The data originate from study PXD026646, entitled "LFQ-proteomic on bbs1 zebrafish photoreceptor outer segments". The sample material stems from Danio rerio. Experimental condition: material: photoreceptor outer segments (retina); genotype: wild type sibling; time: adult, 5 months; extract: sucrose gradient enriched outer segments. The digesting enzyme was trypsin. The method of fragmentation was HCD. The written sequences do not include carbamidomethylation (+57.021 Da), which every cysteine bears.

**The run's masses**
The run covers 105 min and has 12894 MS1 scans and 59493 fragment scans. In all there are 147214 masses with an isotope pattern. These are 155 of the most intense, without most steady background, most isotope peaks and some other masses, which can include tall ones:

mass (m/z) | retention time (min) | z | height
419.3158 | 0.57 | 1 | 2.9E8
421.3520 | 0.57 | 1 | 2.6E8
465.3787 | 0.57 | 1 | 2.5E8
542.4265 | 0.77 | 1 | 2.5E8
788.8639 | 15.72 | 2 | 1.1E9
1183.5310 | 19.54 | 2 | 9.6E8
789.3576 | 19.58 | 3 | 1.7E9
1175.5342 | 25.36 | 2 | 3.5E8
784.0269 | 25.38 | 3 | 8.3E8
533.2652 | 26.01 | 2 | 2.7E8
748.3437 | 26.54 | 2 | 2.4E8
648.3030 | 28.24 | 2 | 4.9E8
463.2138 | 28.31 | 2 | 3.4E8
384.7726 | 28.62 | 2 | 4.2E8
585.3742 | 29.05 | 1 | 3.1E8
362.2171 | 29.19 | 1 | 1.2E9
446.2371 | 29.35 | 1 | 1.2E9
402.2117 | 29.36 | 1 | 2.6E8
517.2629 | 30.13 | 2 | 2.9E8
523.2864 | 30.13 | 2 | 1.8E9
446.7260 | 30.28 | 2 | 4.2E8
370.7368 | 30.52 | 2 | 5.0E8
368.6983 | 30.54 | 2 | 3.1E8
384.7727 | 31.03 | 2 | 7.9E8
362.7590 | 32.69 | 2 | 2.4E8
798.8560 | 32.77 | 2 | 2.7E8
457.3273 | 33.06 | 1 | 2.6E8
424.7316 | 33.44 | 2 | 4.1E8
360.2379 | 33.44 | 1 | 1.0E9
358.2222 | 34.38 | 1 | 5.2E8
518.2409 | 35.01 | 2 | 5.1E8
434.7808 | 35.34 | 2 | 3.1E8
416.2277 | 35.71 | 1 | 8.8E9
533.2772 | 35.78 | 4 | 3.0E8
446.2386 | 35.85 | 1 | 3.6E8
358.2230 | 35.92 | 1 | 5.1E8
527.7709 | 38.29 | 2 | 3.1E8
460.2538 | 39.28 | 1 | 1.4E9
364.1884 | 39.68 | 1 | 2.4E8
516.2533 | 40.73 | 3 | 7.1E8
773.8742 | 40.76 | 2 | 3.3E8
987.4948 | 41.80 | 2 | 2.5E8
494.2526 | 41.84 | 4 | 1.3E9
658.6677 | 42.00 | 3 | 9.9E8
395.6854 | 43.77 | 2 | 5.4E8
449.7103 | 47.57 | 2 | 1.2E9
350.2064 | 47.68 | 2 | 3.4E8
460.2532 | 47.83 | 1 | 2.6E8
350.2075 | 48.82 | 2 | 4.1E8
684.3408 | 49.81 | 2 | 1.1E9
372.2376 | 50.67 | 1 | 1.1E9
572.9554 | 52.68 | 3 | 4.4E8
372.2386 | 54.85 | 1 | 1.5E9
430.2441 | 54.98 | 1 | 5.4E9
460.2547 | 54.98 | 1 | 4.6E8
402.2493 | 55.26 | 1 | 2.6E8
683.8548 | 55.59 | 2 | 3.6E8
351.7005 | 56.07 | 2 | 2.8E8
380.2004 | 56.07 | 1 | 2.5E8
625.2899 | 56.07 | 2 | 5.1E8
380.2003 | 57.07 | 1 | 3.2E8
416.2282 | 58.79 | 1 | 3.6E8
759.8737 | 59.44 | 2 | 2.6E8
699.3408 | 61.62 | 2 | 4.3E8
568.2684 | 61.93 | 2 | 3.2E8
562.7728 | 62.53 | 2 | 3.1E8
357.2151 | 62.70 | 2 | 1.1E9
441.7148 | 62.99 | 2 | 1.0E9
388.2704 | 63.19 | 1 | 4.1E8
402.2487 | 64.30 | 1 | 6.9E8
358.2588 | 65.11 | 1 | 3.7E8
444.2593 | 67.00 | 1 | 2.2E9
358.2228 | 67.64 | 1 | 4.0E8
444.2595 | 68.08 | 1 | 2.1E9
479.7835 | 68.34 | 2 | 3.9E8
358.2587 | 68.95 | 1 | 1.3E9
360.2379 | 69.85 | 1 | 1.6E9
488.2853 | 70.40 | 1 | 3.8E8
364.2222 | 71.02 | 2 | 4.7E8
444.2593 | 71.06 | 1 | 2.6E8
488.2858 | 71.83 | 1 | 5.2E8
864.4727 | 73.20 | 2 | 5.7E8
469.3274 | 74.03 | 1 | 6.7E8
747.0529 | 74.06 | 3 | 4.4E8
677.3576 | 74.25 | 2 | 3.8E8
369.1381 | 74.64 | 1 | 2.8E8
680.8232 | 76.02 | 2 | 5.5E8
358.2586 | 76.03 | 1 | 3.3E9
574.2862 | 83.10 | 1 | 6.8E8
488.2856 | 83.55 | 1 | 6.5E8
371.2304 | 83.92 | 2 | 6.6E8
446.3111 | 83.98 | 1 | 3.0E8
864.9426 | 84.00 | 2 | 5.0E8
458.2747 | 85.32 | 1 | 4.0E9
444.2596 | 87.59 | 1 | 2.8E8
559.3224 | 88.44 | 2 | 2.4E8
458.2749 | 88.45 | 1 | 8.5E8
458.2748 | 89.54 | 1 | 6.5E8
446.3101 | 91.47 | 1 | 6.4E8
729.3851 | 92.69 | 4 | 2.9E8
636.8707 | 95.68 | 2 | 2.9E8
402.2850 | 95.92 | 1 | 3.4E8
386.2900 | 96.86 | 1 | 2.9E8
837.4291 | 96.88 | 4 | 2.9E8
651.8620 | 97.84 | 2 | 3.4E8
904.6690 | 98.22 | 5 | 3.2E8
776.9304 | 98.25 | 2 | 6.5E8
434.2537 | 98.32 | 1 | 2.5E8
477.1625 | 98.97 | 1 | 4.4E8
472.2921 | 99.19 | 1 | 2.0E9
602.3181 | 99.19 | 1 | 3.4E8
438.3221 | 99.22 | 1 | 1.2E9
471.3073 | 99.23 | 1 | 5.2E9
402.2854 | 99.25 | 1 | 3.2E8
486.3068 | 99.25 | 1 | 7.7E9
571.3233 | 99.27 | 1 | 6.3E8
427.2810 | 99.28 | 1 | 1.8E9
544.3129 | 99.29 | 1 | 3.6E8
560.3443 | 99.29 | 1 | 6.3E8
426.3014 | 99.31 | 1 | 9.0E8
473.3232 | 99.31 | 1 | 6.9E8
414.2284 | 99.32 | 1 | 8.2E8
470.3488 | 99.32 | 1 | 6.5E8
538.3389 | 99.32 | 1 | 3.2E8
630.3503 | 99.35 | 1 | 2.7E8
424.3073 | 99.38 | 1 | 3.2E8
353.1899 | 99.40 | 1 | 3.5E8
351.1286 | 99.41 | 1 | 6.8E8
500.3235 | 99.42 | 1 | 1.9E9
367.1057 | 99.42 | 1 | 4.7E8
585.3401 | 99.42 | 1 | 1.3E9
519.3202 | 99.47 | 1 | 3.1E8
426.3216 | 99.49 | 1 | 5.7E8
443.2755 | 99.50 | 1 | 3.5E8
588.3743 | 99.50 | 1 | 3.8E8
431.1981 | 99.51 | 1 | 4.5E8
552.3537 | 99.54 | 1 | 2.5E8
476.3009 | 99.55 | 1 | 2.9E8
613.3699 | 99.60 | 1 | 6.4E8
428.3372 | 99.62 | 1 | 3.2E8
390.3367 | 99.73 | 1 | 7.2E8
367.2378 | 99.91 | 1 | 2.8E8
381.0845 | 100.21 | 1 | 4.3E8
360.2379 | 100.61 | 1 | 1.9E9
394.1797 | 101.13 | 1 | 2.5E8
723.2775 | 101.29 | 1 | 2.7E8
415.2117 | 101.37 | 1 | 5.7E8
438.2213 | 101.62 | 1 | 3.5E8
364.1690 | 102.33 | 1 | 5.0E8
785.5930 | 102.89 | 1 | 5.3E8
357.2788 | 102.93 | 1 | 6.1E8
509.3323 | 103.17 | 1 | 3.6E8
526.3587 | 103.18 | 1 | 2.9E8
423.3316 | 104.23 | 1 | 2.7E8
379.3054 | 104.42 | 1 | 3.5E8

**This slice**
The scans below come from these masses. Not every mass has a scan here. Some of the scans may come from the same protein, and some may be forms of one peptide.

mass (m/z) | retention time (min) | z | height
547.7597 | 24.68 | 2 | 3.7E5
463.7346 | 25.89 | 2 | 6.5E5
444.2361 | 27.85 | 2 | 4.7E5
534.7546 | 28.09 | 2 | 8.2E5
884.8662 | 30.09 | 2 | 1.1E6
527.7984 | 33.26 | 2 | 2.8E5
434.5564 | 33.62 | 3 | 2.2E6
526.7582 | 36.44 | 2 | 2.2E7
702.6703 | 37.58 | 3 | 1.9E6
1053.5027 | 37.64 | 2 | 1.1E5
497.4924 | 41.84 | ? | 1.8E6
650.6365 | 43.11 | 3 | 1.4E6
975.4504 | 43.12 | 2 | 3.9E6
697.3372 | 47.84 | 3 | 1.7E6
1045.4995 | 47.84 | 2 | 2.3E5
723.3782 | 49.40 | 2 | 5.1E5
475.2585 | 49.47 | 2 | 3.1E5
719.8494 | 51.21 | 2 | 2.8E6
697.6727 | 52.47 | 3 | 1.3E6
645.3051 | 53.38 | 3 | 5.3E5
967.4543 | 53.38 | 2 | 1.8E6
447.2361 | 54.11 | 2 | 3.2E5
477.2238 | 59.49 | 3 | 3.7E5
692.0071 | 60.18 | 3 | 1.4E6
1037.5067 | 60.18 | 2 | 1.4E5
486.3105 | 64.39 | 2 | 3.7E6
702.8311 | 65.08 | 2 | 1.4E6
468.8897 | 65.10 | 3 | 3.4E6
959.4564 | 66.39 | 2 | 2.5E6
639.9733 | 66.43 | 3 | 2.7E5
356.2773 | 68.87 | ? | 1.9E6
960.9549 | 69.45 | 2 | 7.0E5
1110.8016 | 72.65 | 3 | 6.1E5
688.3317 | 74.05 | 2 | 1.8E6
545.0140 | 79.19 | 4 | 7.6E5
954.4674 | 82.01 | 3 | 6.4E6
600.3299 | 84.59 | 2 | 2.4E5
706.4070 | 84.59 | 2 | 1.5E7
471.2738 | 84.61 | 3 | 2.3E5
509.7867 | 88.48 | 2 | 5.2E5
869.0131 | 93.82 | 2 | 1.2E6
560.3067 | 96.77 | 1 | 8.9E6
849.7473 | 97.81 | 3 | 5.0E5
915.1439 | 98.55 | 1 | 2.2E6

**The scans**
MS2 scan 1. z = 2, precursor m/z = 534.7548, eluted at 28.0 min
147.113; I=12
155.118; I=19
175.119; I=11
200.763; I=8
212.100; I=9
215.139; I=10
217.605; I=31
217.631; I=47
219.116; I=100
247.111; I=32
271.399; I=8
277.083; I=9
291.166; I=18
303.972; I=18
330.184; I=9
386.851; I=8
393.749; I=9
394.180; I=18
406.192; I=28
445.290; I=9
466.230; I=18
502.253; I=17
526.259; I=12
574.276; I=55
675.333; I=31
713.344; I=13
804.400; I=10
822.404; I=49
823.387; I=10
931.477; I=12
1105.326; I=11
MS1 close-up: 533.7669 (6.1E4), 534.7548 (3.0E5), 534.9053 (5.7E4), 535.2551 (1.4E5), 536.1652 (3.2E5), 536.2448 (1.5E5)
Assignments:
  147.113 y1 +K
  291.166 y3 +GS
  406.192 y4 +D
  574.276 y6 +PA
  675.333 y7 +T
  822.404 y8 +F
  247.111 b2 +M(+15.99)V
  394.180 b3 +F
  804.400 y8-18
  330.184 b3-64
  219.116 a2
Proposed peptides:
1. M(+15.99)VFTPADGSK (prob. 99%)

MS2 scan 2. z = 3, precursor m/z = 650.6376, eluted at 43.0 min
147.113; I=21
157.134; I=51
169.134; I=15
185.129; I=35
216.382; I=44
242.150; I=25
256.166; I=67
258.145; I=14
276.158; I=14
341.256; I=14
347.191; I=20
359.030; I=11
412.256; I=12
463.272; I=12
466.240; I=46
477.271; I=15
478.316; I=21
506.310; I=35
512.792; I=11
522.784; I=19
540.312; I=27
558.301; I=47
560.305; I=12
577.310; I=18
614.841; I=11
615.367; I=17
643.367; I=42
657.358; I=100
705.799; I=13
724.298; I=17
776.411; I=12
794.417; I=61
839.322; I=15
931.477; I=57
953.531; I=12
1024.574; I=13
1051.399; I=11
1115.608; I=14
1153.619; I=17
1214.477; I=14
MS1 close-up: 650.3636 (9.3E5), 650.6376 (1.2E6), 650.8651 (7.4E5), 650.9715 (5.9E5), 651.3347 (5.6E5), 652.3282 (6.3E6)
Assignments:
  724.298 y6
  839.322 y7 +D
  1214.477 y10 +VEM(+15.99)
  705.799 y12^2 +PV
  242.150 b2 +IQ
  412.256 b4 +VA
  540.312 b5 +Q
  1051.399 y9-64
Proposed peptides:
1. IQVAQPVVEM(+15.99)DGDEM(+15.99)TR (prob. 90%)

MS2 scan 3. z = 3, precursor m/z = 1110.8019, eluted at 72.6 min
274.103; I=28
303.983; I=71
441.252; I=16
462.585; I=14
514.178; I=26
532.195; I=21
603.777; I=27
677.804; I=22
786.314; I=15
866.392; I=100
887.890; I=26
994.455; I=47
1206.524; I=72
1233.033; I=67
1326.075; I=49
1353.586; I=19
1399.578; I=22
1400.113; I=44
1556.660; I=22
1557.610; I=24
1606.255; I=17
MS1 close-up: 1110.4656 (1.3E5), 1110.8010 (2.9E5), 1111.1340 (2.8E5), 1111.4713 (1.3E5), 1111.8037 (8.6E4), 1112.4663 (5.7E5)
Assignments:
  866.392 y8
  994.455 y9 +Q
  1206.524 y11 +PD
  603.777 y11^2
  1353.586 y12 +F
  1233.033 y21^2
  1326.075 y22^2 +W
  274.103 b3 +SGE
  532.195 b5 +EE
  1556.660 b13
  514.178 b5-18
Proposed peptides:
1. SGEEEFWSNQHPQPYCFPDQPGGTSYER isolated at M+1 (prob. 90%)

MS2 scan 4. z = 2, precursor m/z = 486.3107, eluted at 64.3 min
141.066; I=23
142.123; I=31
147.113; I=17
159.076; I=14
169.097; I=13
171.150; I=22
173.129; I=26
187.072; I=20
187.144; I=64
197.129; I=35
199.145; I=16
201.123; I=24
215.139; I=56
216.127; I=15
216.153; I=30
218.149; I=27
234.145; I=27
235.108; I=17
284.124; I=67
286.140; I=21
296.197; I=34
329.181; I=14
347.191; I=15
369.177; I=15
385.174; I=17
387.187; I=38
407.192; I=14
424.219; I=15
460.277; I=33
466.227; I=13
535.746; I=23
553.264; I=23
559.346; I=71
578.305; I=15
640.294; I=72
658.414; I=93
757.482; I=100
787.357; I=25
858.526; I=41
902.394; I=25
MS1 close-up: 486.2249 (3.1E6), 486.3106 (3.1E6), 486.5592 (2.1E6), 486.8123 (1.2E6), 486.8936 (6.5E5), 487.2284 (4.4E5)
Assignments:
  147.113 y1 +K
  218.149 y2 +A
  347.191 y3 +E
  460.277 y4 +L
  559.346 y5 +V
  658.414 y6 +V
  757.482 y7 +V
  858.526 y8 +T
  215.139 b2 +LT
  201.123 y2-17
  329.181 y3-18
  197.129 b2-18
  296.197 b3-18
  187.144 a2
  171.150 int(VV-28)
  199.145 int(VV)
Proposed peptides:
1. LTVVVLEAK (prob. 99%)

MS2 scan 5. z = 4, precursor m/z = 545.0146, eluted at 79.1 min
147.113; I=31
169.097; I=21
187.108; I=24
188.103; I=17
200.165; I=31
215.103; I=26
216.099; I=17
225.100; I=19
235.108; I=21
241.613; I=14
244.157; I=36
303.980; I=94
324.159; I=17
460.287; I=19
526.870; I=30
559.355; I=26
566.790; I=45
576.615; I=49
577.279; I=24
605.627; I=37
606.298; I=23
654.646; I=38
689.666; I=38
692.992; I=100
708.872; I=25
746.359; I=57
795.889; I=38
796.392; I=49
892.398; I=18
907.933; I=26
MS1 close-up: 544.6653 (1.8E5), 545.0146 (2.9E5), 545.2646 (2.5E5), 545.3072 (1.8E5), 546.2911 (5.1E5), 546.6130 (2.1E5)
Assignments:
  147.113 y1 +K
  566.790 y9^2
  746.359 y12^2 +TEE
  795.889 y13^2 +V
  576.615 y14^3 +H
  907.933 y15^2 +S
  605.627 y15^3
  654.646 y16^3 +F
  692.992 y17^3 +D
  215.103 b2 +VD
  187.108 a2
  188.103 int(QS-28)
  216.099 int(QS)
  225.100 int(SH)
  235.108 int(FS)
  796.392 y13^2 M+1
Proposed peptides:
1. VDFSHVTEEWRDLQSAEK isolated at M+1 (prob. 90%)

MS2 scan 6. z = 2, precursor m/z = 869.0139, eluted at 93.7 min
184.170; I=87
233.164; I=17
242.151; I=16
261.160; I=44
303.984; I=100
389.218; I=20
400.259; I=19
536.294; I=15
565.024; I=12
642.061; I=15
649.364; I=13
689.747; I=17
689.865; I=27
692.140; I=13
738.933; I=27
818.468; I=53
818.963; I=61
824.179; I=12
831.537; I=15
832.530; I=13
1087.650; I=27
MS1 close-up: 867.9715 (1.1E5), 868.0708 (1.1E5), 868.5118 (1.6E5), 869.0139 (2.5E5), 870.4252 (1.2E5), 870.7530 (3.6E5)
Assignments: no ion series assigned
Proposed peptides: unassigned

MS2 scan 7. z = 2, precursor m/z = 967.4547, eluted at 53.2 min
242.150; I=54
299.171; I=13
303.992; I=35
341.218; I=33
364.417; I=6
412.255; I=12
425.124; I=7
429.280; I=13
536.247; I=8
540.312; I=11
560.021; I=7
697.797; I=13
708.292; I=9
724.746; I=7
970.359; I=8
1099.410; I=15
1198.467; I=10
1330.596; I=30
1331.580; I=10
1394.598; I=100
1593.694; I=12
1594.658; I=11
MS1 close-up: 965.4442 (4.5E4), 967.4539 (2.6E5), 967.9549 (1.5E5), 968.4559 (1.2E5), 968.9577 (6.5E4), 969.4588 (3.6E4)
Against scan 2, this peptide measures about 16.00 Da lighter. The peaks in common include that scan's b2, b4 and b5. Moved by the same mass, divided by the ion's charge: that scan's y6 to 708.292, y10 to 1198.467, y12^2 to 697.797.
Assignments:
  536.247 y4
  708.292 y6 +GD
  970.359 y8 +M(+15.99)D
  1099.410 y9 +E
  1198.467 y10 +V
  1394.598 y12 +PV
  697.797 y12^2
  1593.694 y14 +AQ
  242.150 b2 +IQ
  341.218 b3 +V
  412.255 b4 +A
  540.312 b5 +Q
  1330.596 y12-64
  299.171 int(QVA)
Proposed peptides:
1. IQVAQPVVEM(+15.99)DGDEMTR (prob. 98%)

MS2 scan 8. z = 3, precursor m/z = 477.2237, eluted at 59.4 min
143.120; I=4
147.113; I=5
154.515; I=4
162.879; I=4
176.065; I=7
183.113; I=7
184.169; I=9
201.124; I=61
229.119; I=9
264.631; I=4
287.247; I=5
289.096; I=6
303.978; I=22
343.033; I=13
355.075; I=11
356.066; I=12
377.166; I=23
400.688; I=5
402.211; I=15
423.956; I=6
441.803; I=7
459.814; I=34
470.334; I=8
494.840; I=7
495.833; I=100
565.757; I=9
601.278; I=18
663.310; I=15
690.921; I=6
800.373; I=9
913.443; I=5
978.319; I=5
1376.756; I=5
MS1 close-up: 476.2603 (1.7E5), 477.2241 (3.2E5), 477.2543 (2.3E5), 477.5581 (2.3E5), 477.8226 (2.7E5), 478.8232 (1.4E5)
Assignments:
  147.113 y1 +K
  663.310 y6
  800.373 y7 +H
  400.688 y7^2
  913.443 y8 +I
  565.757 y10^2 +GC
  601.278 y11^2 +A
  229.119 b2 +DL
  201.124 a2
  289.096 int(AGC)
Proposed peptides:
1. DLAGCIHGLAN(+0.98)CK (prob. 90%)

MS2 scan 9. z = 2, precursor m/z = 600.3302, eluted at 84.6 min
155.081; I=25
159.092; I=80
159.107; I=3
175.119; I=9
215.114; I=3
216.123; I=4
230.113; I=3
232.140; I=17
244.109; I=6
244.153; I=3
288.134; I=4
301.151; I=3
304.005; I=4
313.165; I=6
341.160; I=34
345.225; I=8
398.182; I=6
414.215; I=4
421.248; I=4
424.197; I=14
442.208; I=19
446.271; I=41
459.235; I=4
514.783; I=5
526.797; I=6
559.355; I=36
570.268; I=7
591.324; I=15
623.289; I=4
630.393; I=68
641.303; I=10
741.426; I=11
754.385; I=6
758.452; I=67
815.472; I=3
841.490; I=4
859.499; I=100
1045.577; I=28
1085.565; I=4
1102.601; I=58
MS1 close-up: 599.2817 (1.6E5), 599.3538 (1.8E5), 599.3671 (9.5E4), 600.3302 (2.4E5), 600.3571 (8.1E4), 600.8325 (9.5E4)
Assignments:
  175.119 y1 +R
  232.140 y2 +G
  345.225 y3 +I
  446.271 y4 +T
  559.355 y5 +I
  630.393 y6 +A
  758.452 y7 +Q
  859.499 y8 +T
  1045.577 y9 +W
  1102.601 y10 +G
  155.081 b2 +PG
  341.160 b3 +W
  442.208 b4 +T
  570.268 b5 +Q
  641.303 b6 +A
  754.385 b7 +I
  215.114 y2-17
  741.426 y7-17
  841.490 y8-18
  421.248 y8-18^2
  514.783 y9-17^2
  1085.565 y10-17
  424.197 b4-18
  623.289 b6-18
  313.165 a3
  414.215 a4
  591.324 precursor-18^2
  230.113 int(TQ)
  244.109 int(GW)
  288.134 int(WT)
  301.151 int(TQA)
  159.092 imm(W)
Proposed peptides:
1. PGWTQAITIGR (prob. 99%)

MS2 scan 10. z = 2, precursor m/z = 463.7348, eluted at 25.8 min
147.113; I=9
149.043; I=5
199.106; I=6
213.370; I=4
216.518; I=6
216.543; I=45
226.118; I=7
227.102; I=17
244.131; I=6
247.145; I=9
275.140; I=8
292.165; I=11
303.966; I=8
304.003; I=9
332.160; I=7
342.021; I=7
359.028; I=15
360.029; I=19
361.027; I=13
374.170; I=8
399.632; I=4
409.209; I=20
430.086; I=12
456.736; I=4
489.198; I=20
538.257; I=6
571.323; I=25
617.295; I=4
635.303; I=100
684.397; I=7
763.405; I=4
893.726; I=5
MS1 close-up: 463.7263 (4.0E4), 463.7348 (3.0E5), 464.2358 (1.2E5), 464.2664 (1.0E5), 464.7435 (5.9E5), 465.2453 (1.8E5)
Assignments:
  147.113 y1 +K
  409.209 y3 +FD
  538.257 y4 +E
  635.303 y5 +P
  763.405 y6 +K
  292.165 b2 +YK
  244.131 y2-18
  617.295 y5-18
  275.140 b2-17
  374.170 int(PEF)
  489.198 int(PEFD)
Proposed peptides:
1. YKPEFDK (prob. 99%)

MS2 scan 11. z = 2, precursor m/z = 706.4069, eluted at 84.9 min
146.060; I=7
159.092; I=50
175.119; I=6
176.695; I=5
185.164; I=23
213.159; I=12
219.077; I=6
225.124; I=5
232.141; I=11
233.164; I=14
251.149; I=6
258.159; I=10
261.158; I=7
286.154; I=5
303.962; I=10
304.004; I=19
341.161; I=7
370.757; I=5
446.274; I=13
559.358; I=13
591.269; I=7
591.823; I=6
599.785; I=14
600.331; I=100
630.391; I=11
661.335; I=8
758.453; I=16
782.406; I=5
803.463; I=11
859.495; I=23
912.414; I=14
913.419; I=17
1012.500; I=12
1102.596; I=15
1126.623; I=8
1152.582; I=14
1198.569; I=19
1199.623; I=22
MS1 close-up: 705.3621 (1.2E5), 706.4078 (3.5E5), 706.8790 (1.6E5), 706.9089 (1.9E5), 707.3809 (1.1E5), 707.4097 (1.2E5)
Relative to scan 9, the neutral mass is about 212.15 Da heavier. The two peak together, so the shorter may have broken off the longer in the ion source. Recurring here: scan 9's y1, y2, y4, y5, y6, y7, y8 and y10.
Assignments:
  175.119 y1 +R
  232.141 y2 +G
  446.274 y4 +TI
  559.358 y5 +I
  630.391 y6 +A
  758.453 y7 +Q
  859.495 y8 +T
  1102.596 y10 +GW
  600.331 y11^2 +P
  213.159 b2 +LV
  591.823 y11-17^2
  185.164 a2
  341.161 int(PGW)
  159.092 imm(W)
Proposed peptides:
1. LVPGWTQAITIGR (prob. 99%)

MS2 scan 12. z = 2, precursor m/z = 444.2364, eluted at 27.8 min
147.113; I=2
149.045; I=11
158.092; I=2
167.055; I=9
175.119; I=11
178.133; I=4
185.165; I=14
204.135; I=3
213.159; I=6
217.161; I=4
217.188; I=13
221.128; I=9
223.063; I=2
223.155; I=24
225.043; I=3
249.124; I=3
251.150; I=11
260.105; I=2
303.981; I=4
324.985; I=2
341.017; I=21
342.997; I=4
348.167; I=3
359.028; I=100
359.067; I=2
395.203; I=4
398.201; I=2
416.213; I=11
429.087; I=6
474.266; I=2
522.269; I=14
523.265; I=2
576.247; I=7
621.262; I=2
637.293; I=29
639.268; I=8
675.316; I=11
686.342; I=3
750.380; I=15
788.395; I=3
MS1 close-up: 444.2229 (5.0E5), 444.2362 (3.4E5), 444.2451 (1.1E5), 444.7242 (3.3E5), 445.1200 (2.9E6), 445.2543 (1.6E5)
Assignments:
  147.113 y1 +K
  204.135 y2 +G
  416.213 y4 +PD
  576.247 y5 +C
  675.316 y6 +V
  788.395 y7 +L
  213.159 b2 +VL
  398.201 y4-18
  185.165 a2
Proposed peptides:
1. VLVCPDGK (prob. 95%)

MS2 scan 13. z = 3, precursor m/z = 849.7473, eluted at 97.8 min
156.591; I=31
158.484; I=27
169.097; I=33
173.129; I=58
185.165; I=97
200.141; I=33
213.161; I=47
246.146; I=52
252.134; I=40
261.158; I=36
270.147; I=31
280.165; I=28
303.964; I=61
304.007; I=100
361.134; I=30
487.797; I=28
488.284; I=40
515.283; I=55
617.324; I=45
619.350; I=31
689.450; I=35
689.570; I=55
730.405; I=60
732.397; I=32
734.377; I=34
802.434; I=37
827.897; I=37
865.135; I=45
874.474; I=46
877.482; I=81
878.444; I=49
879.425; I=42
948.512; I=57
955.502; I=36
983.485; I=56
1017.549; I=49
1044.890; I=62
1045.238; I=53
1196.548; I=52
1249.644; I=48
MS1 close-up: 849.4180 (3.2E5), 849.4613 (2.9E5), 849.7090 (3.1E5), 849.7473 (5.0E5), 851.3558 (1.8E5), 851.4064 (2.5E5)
Assignments:
  261.158 y2 +NK
  488.284 y4 +NL
  617.324 y5 +E
  730.405 y6 +I
  877.482 y7 +F
  1249.644 y11
  1196.548 b11
Proposed peptides:
1. VDDDFPSHALVTGSDLFIENLNK isolated at M+1 (prob. 90%)

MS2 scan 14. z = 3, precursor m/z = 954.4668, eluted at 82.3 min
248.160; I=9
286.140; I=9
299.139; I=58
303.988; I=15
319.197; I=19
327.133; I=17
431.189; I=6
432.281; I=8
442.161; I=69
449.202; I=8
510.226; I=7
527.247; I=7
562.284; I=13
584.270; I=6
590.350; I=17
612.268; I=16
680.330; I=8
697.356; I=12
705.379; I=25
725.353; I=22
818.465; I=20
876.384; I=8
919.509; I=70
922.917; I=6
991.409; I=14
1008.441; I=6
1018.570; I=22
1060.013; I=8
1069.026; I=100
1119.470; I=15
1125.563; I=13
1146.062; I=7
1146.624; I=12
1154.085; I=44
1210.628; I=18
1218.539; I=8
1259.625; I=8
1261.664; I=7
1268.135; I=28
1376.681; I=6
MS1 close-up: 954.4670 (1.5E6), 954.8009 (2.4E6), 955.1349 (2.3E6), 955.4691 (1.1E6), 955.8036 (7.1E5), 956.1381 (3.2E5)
Assignments:
  248.160 y2 +TK
  319.197 y3 +A
  432.281 y4 +I
  590.350 y6 +SA
  705.379 y7 +D
  818.465 y8 +I
  919.509 y9 +T
  1018.570 y10 +V
  1146.624 y11 +Q
  1261.664 y12 +D
  1376.681 y13 +D
  1069.026 y19^2
  1125.563 y20^2 +L
  1154.085 y21^2 +G
  1210.628 y22^2 +L
  1268.135 y23^2 +D
  327.133 b2 +YY
  442.161 b3 +D
  612.268 b5 +LG
  725.353 b6 +L
  680.330 y13-17^2
  1060.013 y19-18^2
  1259.625 y23-17^2
  562.284 b9-18^2
  299.139 a2
  584.270 a5
  697.356 a6
  286.140 int(DLG)
  449.202 int(YDLG)
Proposed peptides:
1. YYDLGLPYRDQTDDQVTIDSAIATK (prob. 99%)

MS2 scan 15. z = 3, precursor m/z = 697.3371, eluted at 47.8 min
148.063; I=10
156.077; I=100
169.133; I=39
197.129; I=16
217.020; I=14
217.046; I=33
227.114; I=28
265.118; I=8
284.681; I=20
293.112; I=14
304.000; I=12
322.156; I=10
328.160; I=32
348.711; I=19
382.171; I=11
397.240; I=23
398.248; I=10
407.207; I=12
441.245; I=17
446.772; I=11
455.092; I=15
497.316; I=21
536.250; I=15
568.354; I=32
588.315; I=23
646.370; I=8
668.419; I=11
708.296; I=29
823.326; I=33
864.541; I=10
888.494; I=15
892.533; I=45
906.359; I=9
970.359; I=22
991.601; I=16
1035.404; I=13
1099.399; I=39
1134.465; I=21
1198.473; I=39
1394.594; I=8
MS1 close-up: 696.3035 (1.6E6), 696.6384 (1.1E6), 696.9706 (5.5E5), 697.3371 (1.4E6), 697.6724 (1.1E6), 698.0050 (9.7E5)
Against scan 7, this peptide measures about 156.09 Da heavier. Shared peaks include that scan's y4, y6, y8, y9, y10 and y12. Moved by the same mass: scan 7's b2 to 398.248 (b3 here), b3 to 497.316 (b4 here), b4 to 568.354 (b5 here).
Assignments:
  407.207 y3 +MTR
  536.250 y4 +E
  708.296 y6 +GD
  823.326 y7 +D
  970.359 y8 +M(+15.99)
  1099.399 y9 +E
  1198.473 y10 +V
  1394.594 y12 +PV
  398.248 b3 +RIQ
  497.316 b4 +V
  568.354 b5 +A
  284.681 b5^2
  348.711 b6^2 +Q
  397.240 b7^2 +P
  892.533 b8 +V
  446.772 b8^2
  991.601 b9 +V
  906.359 y8-64
  1035.404 y9-64
  1134.465 y10-64
  864.541 a8
  169.133 int(PV-28)
  197.129 int(PV)
Proposed peptides:
1. RIQVAQPVVEM(+15.99)DGDEMTR (prob. 99%)

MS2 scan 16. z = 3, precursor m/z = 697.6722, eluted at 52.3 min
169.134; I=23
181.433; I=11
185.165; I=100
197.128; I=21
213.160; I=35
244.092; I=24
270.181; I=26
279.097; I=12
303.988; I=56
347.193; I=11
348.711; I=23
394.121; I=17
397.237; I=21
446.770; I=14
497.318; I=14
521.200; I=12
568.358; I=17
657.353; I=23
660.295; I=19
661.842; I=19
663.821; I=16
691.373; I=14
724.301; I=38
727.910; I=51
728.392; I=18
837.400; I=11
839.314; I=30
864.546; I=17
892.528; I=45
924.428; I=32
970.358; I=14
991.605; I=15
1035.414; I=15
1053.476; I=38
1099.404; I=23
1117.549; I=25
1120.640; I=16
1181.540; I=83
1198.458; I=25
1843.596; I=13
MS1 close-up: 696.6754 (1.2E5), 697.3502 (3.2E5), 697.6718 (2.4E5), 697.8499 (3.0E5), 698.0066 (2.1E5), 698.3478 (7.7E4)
Assignments:
  724.301 y6
  839.314 y7 +D
  970.358 y8 +M
  1099.404 y9 +E
  1198.458 y10 +V
  497.318 b4
  568.358 b5 +A
  348.711 b6^2 +Q
  397.237 b7^2 +P
  892.528 b8 +V
  446.770 b8^2
  991.605 b9 +V
  1120.640 b10 +E
  660.295 y6-64
Proposed peptides:
1. RIQVAQPVVEMDGDEM(+15.99)TR isolated at M+1 (prob. 99%)

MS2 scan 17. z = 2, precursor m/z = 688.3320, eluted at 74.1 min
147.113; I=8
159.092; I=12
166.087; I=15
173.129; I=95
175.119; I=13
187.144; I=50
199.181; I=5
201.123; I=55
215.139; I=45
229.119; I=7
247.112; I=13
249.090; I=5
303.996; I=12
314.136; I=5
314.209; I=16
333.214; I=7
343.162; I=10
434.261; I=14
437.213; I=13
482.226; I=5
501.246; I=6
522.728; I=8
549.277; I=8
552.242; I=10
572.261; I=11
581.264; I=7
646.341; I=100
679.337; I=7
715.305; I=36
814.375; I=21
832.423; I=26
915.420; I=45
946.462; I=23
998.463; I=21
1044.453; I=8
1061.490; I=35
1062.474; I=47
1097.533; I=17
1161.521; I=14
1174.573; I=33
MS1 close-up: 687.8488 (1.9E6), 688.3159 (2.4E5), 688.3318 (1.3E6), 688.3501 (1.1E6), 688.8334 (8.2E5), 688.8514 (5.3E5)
Assignments:
  175.119 y1 +R
  437.213 y3 +FD
  552.242 y4 +D
  715.305 y5 +Y
  814.375 y6 +V
  915.420 y7 +T
  1161.521 y9 +VM(+15.99)
  581.264 y9^2
  215.139 b2 +TL
  314.209 b3 +V
  998.463 y8-64
  1044.453 y8-18
  522.728 y8-18^2
  1097.533 y9-64
  572.261 y9-18^2
  187.144 a2
Proposed peptides:
1. TLVM(+15.99)TVYDFDR (prob. 99%)

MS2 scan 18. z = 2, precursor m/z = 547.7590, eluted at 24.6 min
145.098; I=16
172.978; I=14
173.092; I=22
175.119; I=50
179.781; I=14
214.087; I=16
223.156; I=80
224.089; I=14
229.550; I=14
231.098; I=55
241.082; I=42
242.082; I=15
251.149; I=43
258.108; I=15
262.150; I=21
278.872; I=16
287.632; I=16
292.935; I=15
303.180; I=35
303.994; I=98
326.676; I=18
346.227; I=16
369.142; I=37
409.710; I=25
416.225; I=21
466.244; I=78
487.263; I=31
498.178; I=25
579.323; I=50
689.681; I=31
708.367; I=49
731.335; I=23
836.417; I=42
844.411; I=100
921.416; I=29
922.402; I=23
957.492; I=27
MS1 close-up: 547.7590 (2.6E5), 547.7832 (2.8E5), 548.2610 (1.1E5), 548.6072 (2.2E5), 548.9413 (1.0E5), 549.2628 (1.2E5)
Assignments:
  175.119 y1 +R
  303.180 y2 +Q
  466.244 y3 +Y
  579.323 y4 +L
  708.367 y5 +E
  836.417 y6 +Q
  409.710 y6-18^2
  241.082 b2-18
  369.142 b3-18
  498.178 b4-18
  231.098 a2
Proposed peptides:
1. EEQELYQR (prob. 99%)

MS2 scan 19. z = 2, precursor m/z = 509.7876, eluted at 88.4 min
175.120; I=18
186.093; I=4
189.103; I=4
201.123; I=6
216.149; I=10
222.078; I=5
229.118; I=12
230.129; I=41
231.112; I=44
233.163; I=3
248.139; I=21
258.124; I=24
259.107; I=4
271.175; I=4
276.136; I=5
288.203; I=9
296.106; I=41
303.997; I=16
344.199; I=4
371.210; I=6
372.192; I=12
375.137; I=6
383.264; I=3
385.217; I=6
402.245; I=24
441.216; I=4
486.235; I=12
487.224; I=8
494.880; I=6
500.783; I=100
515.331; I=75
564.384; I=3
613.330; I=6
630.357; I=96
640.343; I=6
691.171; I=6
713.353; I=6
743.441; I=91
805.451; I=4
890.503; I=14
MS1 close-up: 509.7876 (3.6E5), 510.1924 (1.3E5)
Assignments:
  175.120 y1 +R
  288.203 y2 +L
  402.245 y3 +N
  515.331 y4 +I
  630.357 y5 +D
  743.441 y6 +L
  276.136 b3 +AFG
  271.175 y2-17
  385.217 y3-17
  613.330 y5-17
  258.124 b3-18
  371.210 b4-18
  486.235 b5-18
  713.353 b7-18
  248.139 a3
  500.783 precursor-18^2
  201.123 int(LD-28)
  229.118 int(LD)
Proposed peptides:
1. AFGLDINLR (prob. 65%)
2. AFGDLINLR (prob. 10%)

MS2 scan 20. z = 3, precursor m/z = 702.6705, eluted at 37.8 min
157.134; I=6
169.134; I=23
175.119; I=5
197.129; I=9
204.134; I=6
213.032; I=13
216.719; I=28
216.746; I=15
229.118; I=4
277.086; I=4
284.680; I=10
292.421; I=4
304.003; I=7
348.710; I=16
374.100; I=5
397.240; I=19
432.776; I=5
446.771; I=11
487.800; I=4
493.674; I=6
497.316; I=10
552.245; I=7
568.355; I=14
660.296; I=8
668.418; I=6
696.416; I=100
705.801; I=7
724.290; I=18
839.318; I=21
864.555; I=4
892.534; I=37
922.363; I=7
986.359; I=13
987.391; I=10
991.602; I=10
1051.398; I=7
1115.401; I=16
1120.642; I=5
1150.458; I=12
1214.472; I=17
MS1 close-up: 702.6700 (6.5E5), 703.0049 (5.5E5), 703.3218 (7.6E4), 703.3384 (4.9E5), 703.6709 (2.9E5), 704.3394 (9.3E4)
Compared with scan 15, this peptide measures about 16.00 Da heavier. Recurring here: scan 15's b4, b5, b5^2, b6^2, b7^2, b8, b8^2 and b9. Shifted by that mass: that scan's y4 to 552.245, y6 to 724.290, y7 to 839.318, y8 to 986.359, y9 to 1115.401.
Assignments:
  175.119 y1 +R
  552.245 y4 +EM(+15.99)T
  724.290 y6 +GD
  839.318 y7 +D
  986.359 y8 +M(+15.99)
  493.674 y8^2
  1115.401 y9 +E
  1214.472 y10 +V
  705.801 y12^2 +PV
  497.316 b4
  568.355 b5 +A
  284.680 b5^2
  696.416 b6 +Q
  348.710 b6^2
  397.240 b7^2 +P
  892.534 b8 +V
  446.771 b8^2
  991.602 b9 +V
  1120.642 b10 +E
  660.296 y6-64
  1051.398 y9-64
  1150.458 y10-64
  487.800 b9-17^2
  668.418 a6
  169.134 int(PV-28)
  197.129 int(PV)
  229.118 int(VE)
  277.086 int(EM(+15.99))
Proposed peptides:
1. RIQVAQPVVEM(+15.99)DGDEM(+15.99)TR (prob. 99%)

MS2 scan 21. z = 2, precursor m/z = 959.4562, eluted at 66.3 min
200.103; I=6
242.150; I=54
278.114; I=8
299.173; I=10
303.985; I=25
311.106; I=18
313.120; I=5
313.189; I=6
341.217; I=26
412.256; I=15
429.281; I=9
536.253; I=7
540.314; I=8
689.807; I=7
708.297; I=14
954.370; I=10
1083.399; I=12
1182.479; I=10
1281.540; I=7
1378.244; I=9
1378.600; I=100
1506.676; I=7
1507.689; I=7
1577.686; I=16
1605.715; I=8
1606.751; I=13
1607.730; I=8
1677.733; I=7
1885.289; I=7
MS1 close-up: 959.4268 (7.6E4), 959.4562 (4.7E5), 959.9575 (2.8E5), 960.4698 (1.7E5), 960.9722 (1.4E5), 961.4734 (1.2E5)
Against scan 7, the neutral mass is about 16.00 Da lighter. Recurring here: that scan's b2, b3, b4, b5, y4 and y6. Moved by the same mass, divided by the ion's charge: that scan's y8 to 954.370, y9 to 1083.399, y10 to 1182.479, y12 to 1378.600, y12^2 to 689.807.
Assignments:
  536.253 y4
  708.297 y6 +GD
  954.370 y8 +MD
  1083.399 y9 +E
  1182.479 y10 +V
  1281.540 y11 +V
  1378.600 y12 +P
  689.807 y12^2
  1506.676 y13 +Q
  1577.686 y14 +A
  242.150 b2 +IQ
  341.217 b3 +V
  412.256 b4 +A
  540.314 b5 +Q
  200.103 int(AQ)
  299.173 int(QVA)
  1507.689 y13 M+1
Proposed peptides:
1. IQVAQPVVEMDGDEMTR (prob. 99%)

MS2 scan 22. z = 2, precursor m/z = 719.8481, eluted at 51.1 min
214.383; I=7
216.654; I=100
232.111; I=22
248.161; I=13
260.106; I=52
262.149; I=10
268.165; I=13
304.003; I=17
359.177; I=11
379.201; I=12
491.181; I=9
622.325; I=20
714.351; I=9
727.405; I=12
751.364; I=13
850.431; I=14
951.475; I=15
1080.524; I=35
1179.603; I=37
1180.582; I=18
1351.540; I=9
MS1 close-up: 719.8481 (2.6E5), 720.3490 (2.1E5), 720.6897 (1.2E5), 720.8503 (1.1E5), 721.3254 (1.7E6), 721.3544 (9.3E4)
Assignments:
  248.161 y2 +TK
  379.201 y3 +M
  622.325 y6 +SGV
  751.364 y7 +E
  850.431 y8 +V
  951.475 y9 +T
  1080.524 y10 +E
  1179.603 y11 +V
  260.106 b2 +VC
  359.177 b3 +V
  232.111 a2
Proposed peptides:
1. VCVETVESGVMTK (prob. 99%)

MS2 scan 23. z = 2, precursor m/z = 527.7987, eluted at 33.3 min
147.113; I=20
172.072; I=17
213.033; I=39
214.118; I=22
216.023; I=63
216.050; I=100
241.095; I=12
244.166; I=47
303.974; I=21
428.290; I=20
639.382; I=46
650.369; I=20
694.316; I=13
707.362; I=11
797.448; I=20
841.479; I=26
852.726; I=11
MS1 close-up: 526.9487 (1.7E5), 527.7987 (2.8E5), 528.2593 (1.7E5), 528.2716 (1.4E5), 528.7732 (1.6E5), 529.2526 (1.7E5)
Assignments:
  147.113 y1 +K
  428.290 y4 +PLA
  639.382 y6 +PN
  841.479 y8 +TT
  214.118 b2 +VN
Proposed peptides:
1. VNTTPNPLAK (prob. 85%)

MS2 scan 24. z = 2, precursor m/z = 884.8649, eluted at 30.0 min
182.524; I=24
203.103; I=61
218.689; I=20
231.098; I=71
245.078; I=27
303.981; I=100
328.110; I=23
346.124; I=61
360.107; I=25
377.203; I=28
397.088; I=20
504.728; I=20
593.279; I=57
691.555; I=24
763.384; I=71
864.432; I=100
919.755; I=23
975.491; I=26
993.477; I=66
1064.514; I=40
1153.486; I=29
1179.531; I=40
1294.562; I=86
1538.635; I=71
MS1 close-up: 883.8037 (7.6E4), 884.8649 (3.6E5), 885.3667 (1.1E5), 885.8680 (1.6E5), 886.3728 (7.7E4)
Assignments:
  377.203 y3 +TEK
  593.279 y5 +TD
  763.384 y7 +GL
  864.432 y8 +T
  993.477 y9 +E
  1064.514 y10 +A
  1179.531 y11 +D
  1294.562 y12 +D
  1538.635 y14 +DE
  231.098 b2 +TE
  346.124 b3 +D
  328.110 b3-18
  203.103 a2
  245.078 int(ED)
  360.107 int(DED)
Proposed peptides:
1. TEDEDDAETGLTDTEK (prob. 99%)

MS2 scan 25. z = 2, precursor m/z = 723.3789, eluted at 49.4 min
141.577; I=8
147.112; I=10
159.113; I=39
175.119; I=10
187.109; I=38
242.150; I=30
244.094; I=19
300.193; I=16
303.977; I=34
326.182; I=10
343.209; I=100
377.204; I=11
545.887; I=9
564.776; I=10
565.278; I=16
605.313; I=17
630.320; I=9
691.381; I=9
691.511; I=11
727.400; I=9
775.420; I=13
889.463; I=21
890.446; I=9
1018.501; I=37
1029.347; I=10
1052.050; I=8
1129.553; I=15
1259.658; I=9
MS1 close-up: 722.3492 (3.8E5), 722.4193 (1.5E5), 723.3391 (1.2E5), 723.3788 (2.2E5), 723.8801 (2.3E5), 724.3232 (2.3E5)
Assignments:
  147.112 y1 +K
  377.204 y3 +TE
  605.313 y5 +EV
  775.420 y7 +GI
  889.463 y8 +N
  1018.501 y9 +E
  1259.658 y11 +LQ
  630.320 y11^2
  187.109 b2 +SV
  300.193 b3 +L
  1129.553 y10-17
  564.776 y10-18^2
  565.278 y10-17^2
  159.113 a2
  242.150 int(LQ)
  244.094 int(EN)
Proposed peptides:
1. SVLQENGIEVTEK (prob. 99%)

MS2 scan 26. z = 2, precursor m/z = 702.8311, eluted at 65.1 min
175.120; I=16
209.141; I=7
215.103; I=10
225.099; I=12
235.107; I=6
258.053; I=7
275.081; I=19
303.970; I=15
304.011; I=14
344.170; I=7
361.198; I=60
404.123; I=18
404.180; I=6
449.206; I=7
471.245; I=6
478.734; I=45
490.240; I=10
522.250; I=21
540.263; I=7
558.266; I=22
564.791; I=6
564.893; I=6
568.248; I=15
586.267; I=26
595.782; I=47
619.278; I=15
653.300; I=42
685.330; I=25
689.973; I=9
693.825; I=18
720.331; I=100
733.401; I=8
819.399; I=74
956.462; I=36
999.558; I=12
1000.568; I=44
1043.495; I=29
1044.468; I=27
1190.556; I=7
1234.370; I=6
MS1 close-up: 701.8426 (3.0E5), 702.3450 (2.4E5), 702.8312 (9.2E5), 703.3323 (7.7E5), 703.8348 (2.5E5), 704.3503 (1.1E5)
Assignments:
  175.120 y1 +R
  361.198 y2 +W
  490.240 y3 +E
  619.278 y4 +E
  720.331 y5 +T
  819.399 y6 +V
  956.462 y7 +H
  478.734 y7^2
  1043.495 y8 +S
  522.250 y8^2
  1190.556 y9 +F
  595.782 y9^2
  653.300 y10^2 +D
  215.103 b2 +VD
  449.206 b4 +FS
  586.267 b5 +H
  685.330 b6 +V
  1044.468 b9 +TEE
  344.170 y2-17
  568.248 b5-18
  558.266 a5
  693.825 precursor-18^2
  225.099 int(SH)
  235.107 int(FS)
Proposed peptides:
1. VDFSHVTEEWR (prob. 99%)

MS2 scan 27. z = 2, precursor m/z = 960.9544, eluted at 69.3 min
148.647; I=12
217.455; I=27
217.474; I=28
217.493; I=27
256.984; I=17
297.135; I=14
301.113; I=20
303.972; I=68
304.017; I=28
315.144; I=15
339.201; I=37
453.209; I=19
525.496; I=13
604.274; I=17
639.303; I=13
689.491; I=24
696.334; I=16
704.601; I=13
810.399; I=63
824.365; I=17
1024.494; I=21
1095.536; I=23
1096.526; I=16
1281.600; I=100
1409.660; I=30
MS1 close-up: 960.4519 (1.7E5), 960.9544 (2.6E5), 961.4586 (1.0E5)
Assignments:
  453.209 y3 +YDR
  824.365 y6 +EEL
  1024.494 y8 +TV
  1095.536 y9 +A
  1281.600 y11 +GE
  1409.660 y12 +Q
  810.399 y14^2 +PL
  301.113 b3 +GDQ
  639.303 b6 +PLQ
  696.334 b7 +G
  1096.526 b11
  604.274 y10-17^2
  339.201 int(QPL)
Proposed peptides:
1. GDQPLQGEATVEELYDR isolated at M+1 (prob. 99%)

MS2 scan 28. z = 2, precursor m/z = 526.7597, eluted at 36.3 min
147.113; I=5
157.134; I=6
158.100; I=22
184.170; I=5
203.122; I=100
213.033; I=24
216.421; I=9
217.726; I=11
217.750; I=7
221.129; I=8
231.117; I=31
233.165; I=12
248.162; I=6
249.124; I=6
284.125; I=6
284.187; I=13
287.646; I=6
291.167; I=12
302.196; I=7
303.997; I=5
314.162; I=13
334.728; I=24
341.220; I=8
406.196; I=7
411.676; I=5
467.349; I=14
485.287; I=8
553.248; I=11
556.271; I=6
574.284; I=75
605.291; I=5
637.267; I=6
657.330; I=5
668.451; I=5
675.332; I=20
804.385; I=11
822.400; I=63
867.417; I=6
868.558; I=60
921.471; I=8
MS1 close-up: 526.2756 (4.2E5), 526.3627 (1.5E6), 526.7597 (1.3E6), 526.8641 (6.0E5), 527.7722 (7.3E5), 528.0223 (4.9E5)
Compared with scan 1, the neutral mass is about 15.99 Da lighter. The peaks in common include that scan's y1, y3, y4, y6, y7 and y8. Moved by the same mass: scan 1's b2 to 231.117.
Assignments:
  147.113 y1 +K
  291.167 y3 +GS
  406.196 y4 +D
  574.284 y6 +PA
  287.646 y6^2
  675.332 y7 +T
  822.400 y8 +F
  921.471 y9 +V
  231.117 b2 +MV
  556.271 y6-18
  804.385 y8-18
  203.122 a2
  221.129 int(FT-28)
  249.124 int(FT)
  284.125 int(PAD)
Proposed peptides:
1. MVFTPADGSK (prob. 99%)

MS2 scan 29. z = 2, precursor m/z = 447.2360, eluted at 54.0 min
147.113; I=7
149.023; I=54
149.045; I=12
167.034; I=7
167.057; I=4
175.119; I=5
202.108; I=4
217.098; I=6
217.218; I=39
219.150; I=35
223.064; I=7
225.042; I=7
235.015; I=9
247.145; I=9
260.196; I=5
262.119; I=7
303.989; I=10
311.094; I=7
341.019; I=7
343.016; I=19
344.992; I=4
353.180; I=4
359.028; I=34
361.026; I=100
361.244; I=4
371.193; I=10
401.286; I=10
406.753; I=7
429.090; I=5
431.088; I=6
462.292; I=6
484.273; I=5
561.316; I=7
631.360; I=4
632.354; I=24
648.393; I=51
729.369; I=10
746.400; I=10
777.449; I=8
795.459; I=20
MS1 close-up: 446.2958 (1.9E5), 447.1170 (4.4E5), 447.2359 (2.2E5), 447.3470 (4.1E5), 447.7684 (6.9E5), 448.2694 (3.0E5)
Assignments:
  175.119 y1 +R
  401.286 y3 +LL
  561.316 y4 +C
  632.354 y5 +A
  746.400 y6 +N
  262.119 b2 +FN
  729.369 y6-17
Proposed peptides:
1. FNACLLR (prob. 90%)

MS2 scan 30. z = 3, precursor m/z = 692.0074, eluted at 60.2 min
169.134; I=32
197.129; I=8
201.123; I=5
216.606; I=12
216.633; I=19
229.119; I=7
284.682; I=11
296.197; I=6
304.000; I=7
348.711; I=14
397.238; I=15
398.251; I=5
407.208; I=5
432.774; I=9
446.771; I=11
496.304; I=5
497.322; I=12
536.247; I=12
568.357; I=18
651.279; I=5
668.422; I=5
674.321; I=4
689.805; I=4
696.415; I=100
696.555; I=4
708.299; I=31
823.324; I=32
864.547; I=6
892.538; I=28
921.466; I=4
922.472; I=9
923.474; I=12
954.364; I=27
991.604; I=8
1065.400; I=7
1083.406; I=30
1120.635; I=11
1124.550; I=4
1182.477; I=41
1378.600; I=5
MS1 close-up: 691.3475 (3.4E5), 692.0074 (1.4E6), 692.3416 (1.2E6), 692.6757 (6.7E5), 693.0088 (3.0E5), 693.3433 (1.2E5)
Relative to scan 15, this peptide measures about 15.99 Da lighter. The peaks in common include scan 15's b7^2, b8, b8^2, b9, y3, y4, y6 and y7. Moved by the same mass: scan 15's y8 to 954.364, y9 to 1083.406, y10 to 1182.477, y12 to 1378.600.
Assignments:
  407.208 y3 +MTR
  536.247 y4 +E
  651.279 y5 +D
  708.299 y6 +G
  823.324 y7 +D
  954.364 y8 +M
  1083.406 y9 +E
  1182.477 y10 +V
  1378.600 y12 +PV
  689.805 y12^2
  398.251 b3 +RIQ
  497.322 b4 +V
  568.357 b5 +A
  284.682 b5^2
  696.415 b6 +Q
  348.711 b6^2
  397.238 b7^2 +P
  892.538 b8 +V
  446.771 b8^2
  991.604 b9 +V
  496.304 b9^2
  1120.635 b10 +E
  1065.400 y9-18
  668.422 a6
  864.547 a8
  169.134 int(PV-28)
  197.129 int(PV)
  201.123 int(VE-28)
  229.119 int(VE)
  296.197 int(PVV)
Proposed peptides:
1. RIQVAQPVVEMDGDEMTR (prob. 99%)

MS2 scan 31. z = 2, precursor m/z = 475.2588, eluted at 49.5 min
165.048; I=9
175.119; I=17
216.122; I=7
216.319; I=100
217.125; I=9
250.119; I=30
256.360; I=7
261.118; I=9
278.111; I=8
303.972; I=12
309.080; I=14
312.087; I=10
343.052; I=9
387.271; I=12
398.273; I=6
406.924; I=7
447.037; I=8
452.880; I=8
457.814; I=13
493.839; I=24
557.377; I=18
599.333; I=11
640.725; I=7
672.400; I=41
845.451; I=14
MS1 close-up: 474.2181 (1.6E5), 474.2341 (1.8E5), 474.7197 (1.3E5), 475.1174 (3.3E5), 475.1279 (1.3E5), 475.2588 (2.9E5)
Assignments:
  175.119 y1 +R
  387.271 y3 +IV
  557.377 y5 +GL
  672.400 y6 +D
  278.111 b2 +NY
  250.119 a2
Proposed peptides:
1. NYDGLIVR (prob. 95%)

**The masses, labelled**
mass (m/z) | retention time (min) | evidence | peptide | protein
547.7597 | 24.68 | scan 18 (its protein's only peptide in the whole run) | EEQELYQR | myo6b (rests on one peptide)
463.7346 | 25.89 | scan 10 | YKPEFDK | idh2
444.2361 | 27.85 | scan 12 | VLVCPDGK | idh2
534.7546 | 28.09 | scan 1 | M(+15.99)VFTPADGSK | idh2
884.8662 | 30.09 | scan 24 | TEDEDDAETGLTDTEK | syt1a
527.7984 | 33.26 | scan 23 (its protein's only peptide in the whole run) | VNTTPNPLAK | oscp1b (rests on one peptide)
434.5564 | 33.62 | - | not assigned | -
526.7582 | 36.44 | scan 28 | MVFTPADGSK | idh2
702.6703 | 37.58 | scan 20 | RIQVAQPVVEM(+15.99)DGDEM(+15.99)TR | idh2
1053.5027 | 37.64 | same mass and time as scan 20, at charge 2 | RIQVAQPVVEM(+15.99)DGDEM(+15.99)TR | idh2
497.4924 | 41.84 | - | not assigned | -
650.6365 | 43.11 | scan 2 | IQVAQPVVEM(+15.99)DGDEM(+15.99)TR | idh2
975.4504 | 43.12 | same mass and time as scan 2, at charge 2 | IQVAQPVVEM(+15.99)DGDEM(+15.99)TR | idh2
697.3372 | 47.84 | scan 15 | RIQVAQPVVEM(+15.99)DGDEMTR | idh2
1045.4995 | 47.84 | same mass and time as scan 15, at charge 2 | RIQVAQPVVEM(+15.99)DGDEMTR | idh2
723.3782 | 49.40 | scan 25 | SVLQENGIEVTEK | phgdh
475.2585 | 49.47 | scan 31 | NYDGLIVR | phgdh
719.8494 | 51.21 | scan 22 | VCVETVESGVMTK | idh2
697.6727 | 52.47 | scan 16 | RIQVAQPVVEMDGDEM(+15.99)TR isolated at M+1 | idh2
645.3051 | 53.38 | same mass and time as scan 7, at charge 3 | IQVAQPVVEM(+15.99)DGDEMTR | idh2
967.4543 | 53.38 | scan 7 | IQVAQPVVEM(+15.99)DGDEMTR | idh2
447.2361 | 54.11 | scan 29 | FNACLLR | ndufb9
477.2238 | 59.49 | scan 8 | DLAGCIHGLAN(+0.98)CK | idh2
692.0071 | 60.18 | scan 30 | RIQVAQPVVEMDGDEMTR | idh2
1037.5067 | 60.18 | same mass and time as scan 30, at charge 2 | RIQVAQPVVEMDGDEMTR | idh2
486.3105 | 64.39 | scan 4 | LTVVVLEAK | syt1a
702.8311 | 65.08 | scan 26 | VDFSHVTEEWR | syt1a
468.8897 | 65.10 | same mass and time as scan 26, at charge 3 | VDFSHVTEEWR | syt1a
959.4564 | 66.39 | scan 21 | IQVAQPVVEMDGDEMTR | idh2
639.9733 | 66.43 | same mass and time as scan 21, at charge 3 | IQVAQPVVEMDGDEMTR | idh2
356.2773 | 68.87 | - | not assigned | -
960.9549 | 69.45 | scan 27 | GDQPLQGEATVEELYDR isolated at M+1 | cadm1b
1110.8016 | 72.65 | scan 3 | SGEEEFWSNQHPQPYCFPDQPGGTSYER isolated at M+1 | ndufb9
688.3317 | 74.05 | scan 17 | TLVM(+15.99)TVYDFDR | syt1a
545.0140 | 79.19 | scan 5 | VDFSHVTEEWRDLQSAEK isolated at M+1 | syt1a
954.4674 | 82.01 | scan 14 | YYDLGLPYRDQTDDQVTIDSAIATK | idh2
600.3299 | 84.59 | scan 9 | PGWTQAITIGR | idh2
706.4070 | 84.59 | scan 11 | LVPGWTQAITIGR | idh2
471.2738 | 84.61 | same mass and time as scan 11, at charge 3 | LVPGWTQAITIGR | idh2
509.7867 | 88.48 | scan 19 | AFGLDINLR (uncertain) | -
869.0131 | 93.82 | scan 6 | not assigned | -
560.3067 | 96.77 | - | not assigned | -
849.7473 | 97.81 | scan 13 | VDDDFPSHALVTGSDLFIENLNK isolated at M+1 | cadm1b
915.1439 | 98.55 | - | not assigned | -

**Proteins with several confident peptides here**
- Scans 1, 2, 7, 8, 9, 10, 11, 12, 14, 15, 16, 20, 21, 22, 28 and 30: 10 peptides of Isocitrate dehydrogenase [NADP] (idh2, Q7ZUP6). These scans cover residues 41-58, 79-103, 158-170, 192-201, 272-278, 331-338 and 399-424 of its 449 residues.
- Scans 3 and 29: 2 peptides of NADH dehydrogenase [ubiquinone] 1 beta subcomplex subunit 9 (ndufb9, Q567Y4). These scans cover residues 35-41 and 62-89 of its 175 residues.
- Scans 4, 5, 17, 24 and 26: 5 peptides of Synaptotagmin-1a isoform X2 (syt1a, A0AC58J6C5). These scans cover residues 111-126, 217-227, 244-261 and 283-291 of its 416 residues.
- Scans 13 and 27: 2 peptides of Cell adhesion molecule 1 (cadm1b, B0F6R1). These scans cover residues 182-198 and 282-304 of its 411 residues.
- Scans 25 and 31: 2 peptides of D-3-phosphoglycerate dehydrogenase (phgdh, F1QEY8). These scans cover residues 21-33 and 47-54 of its 528 residues.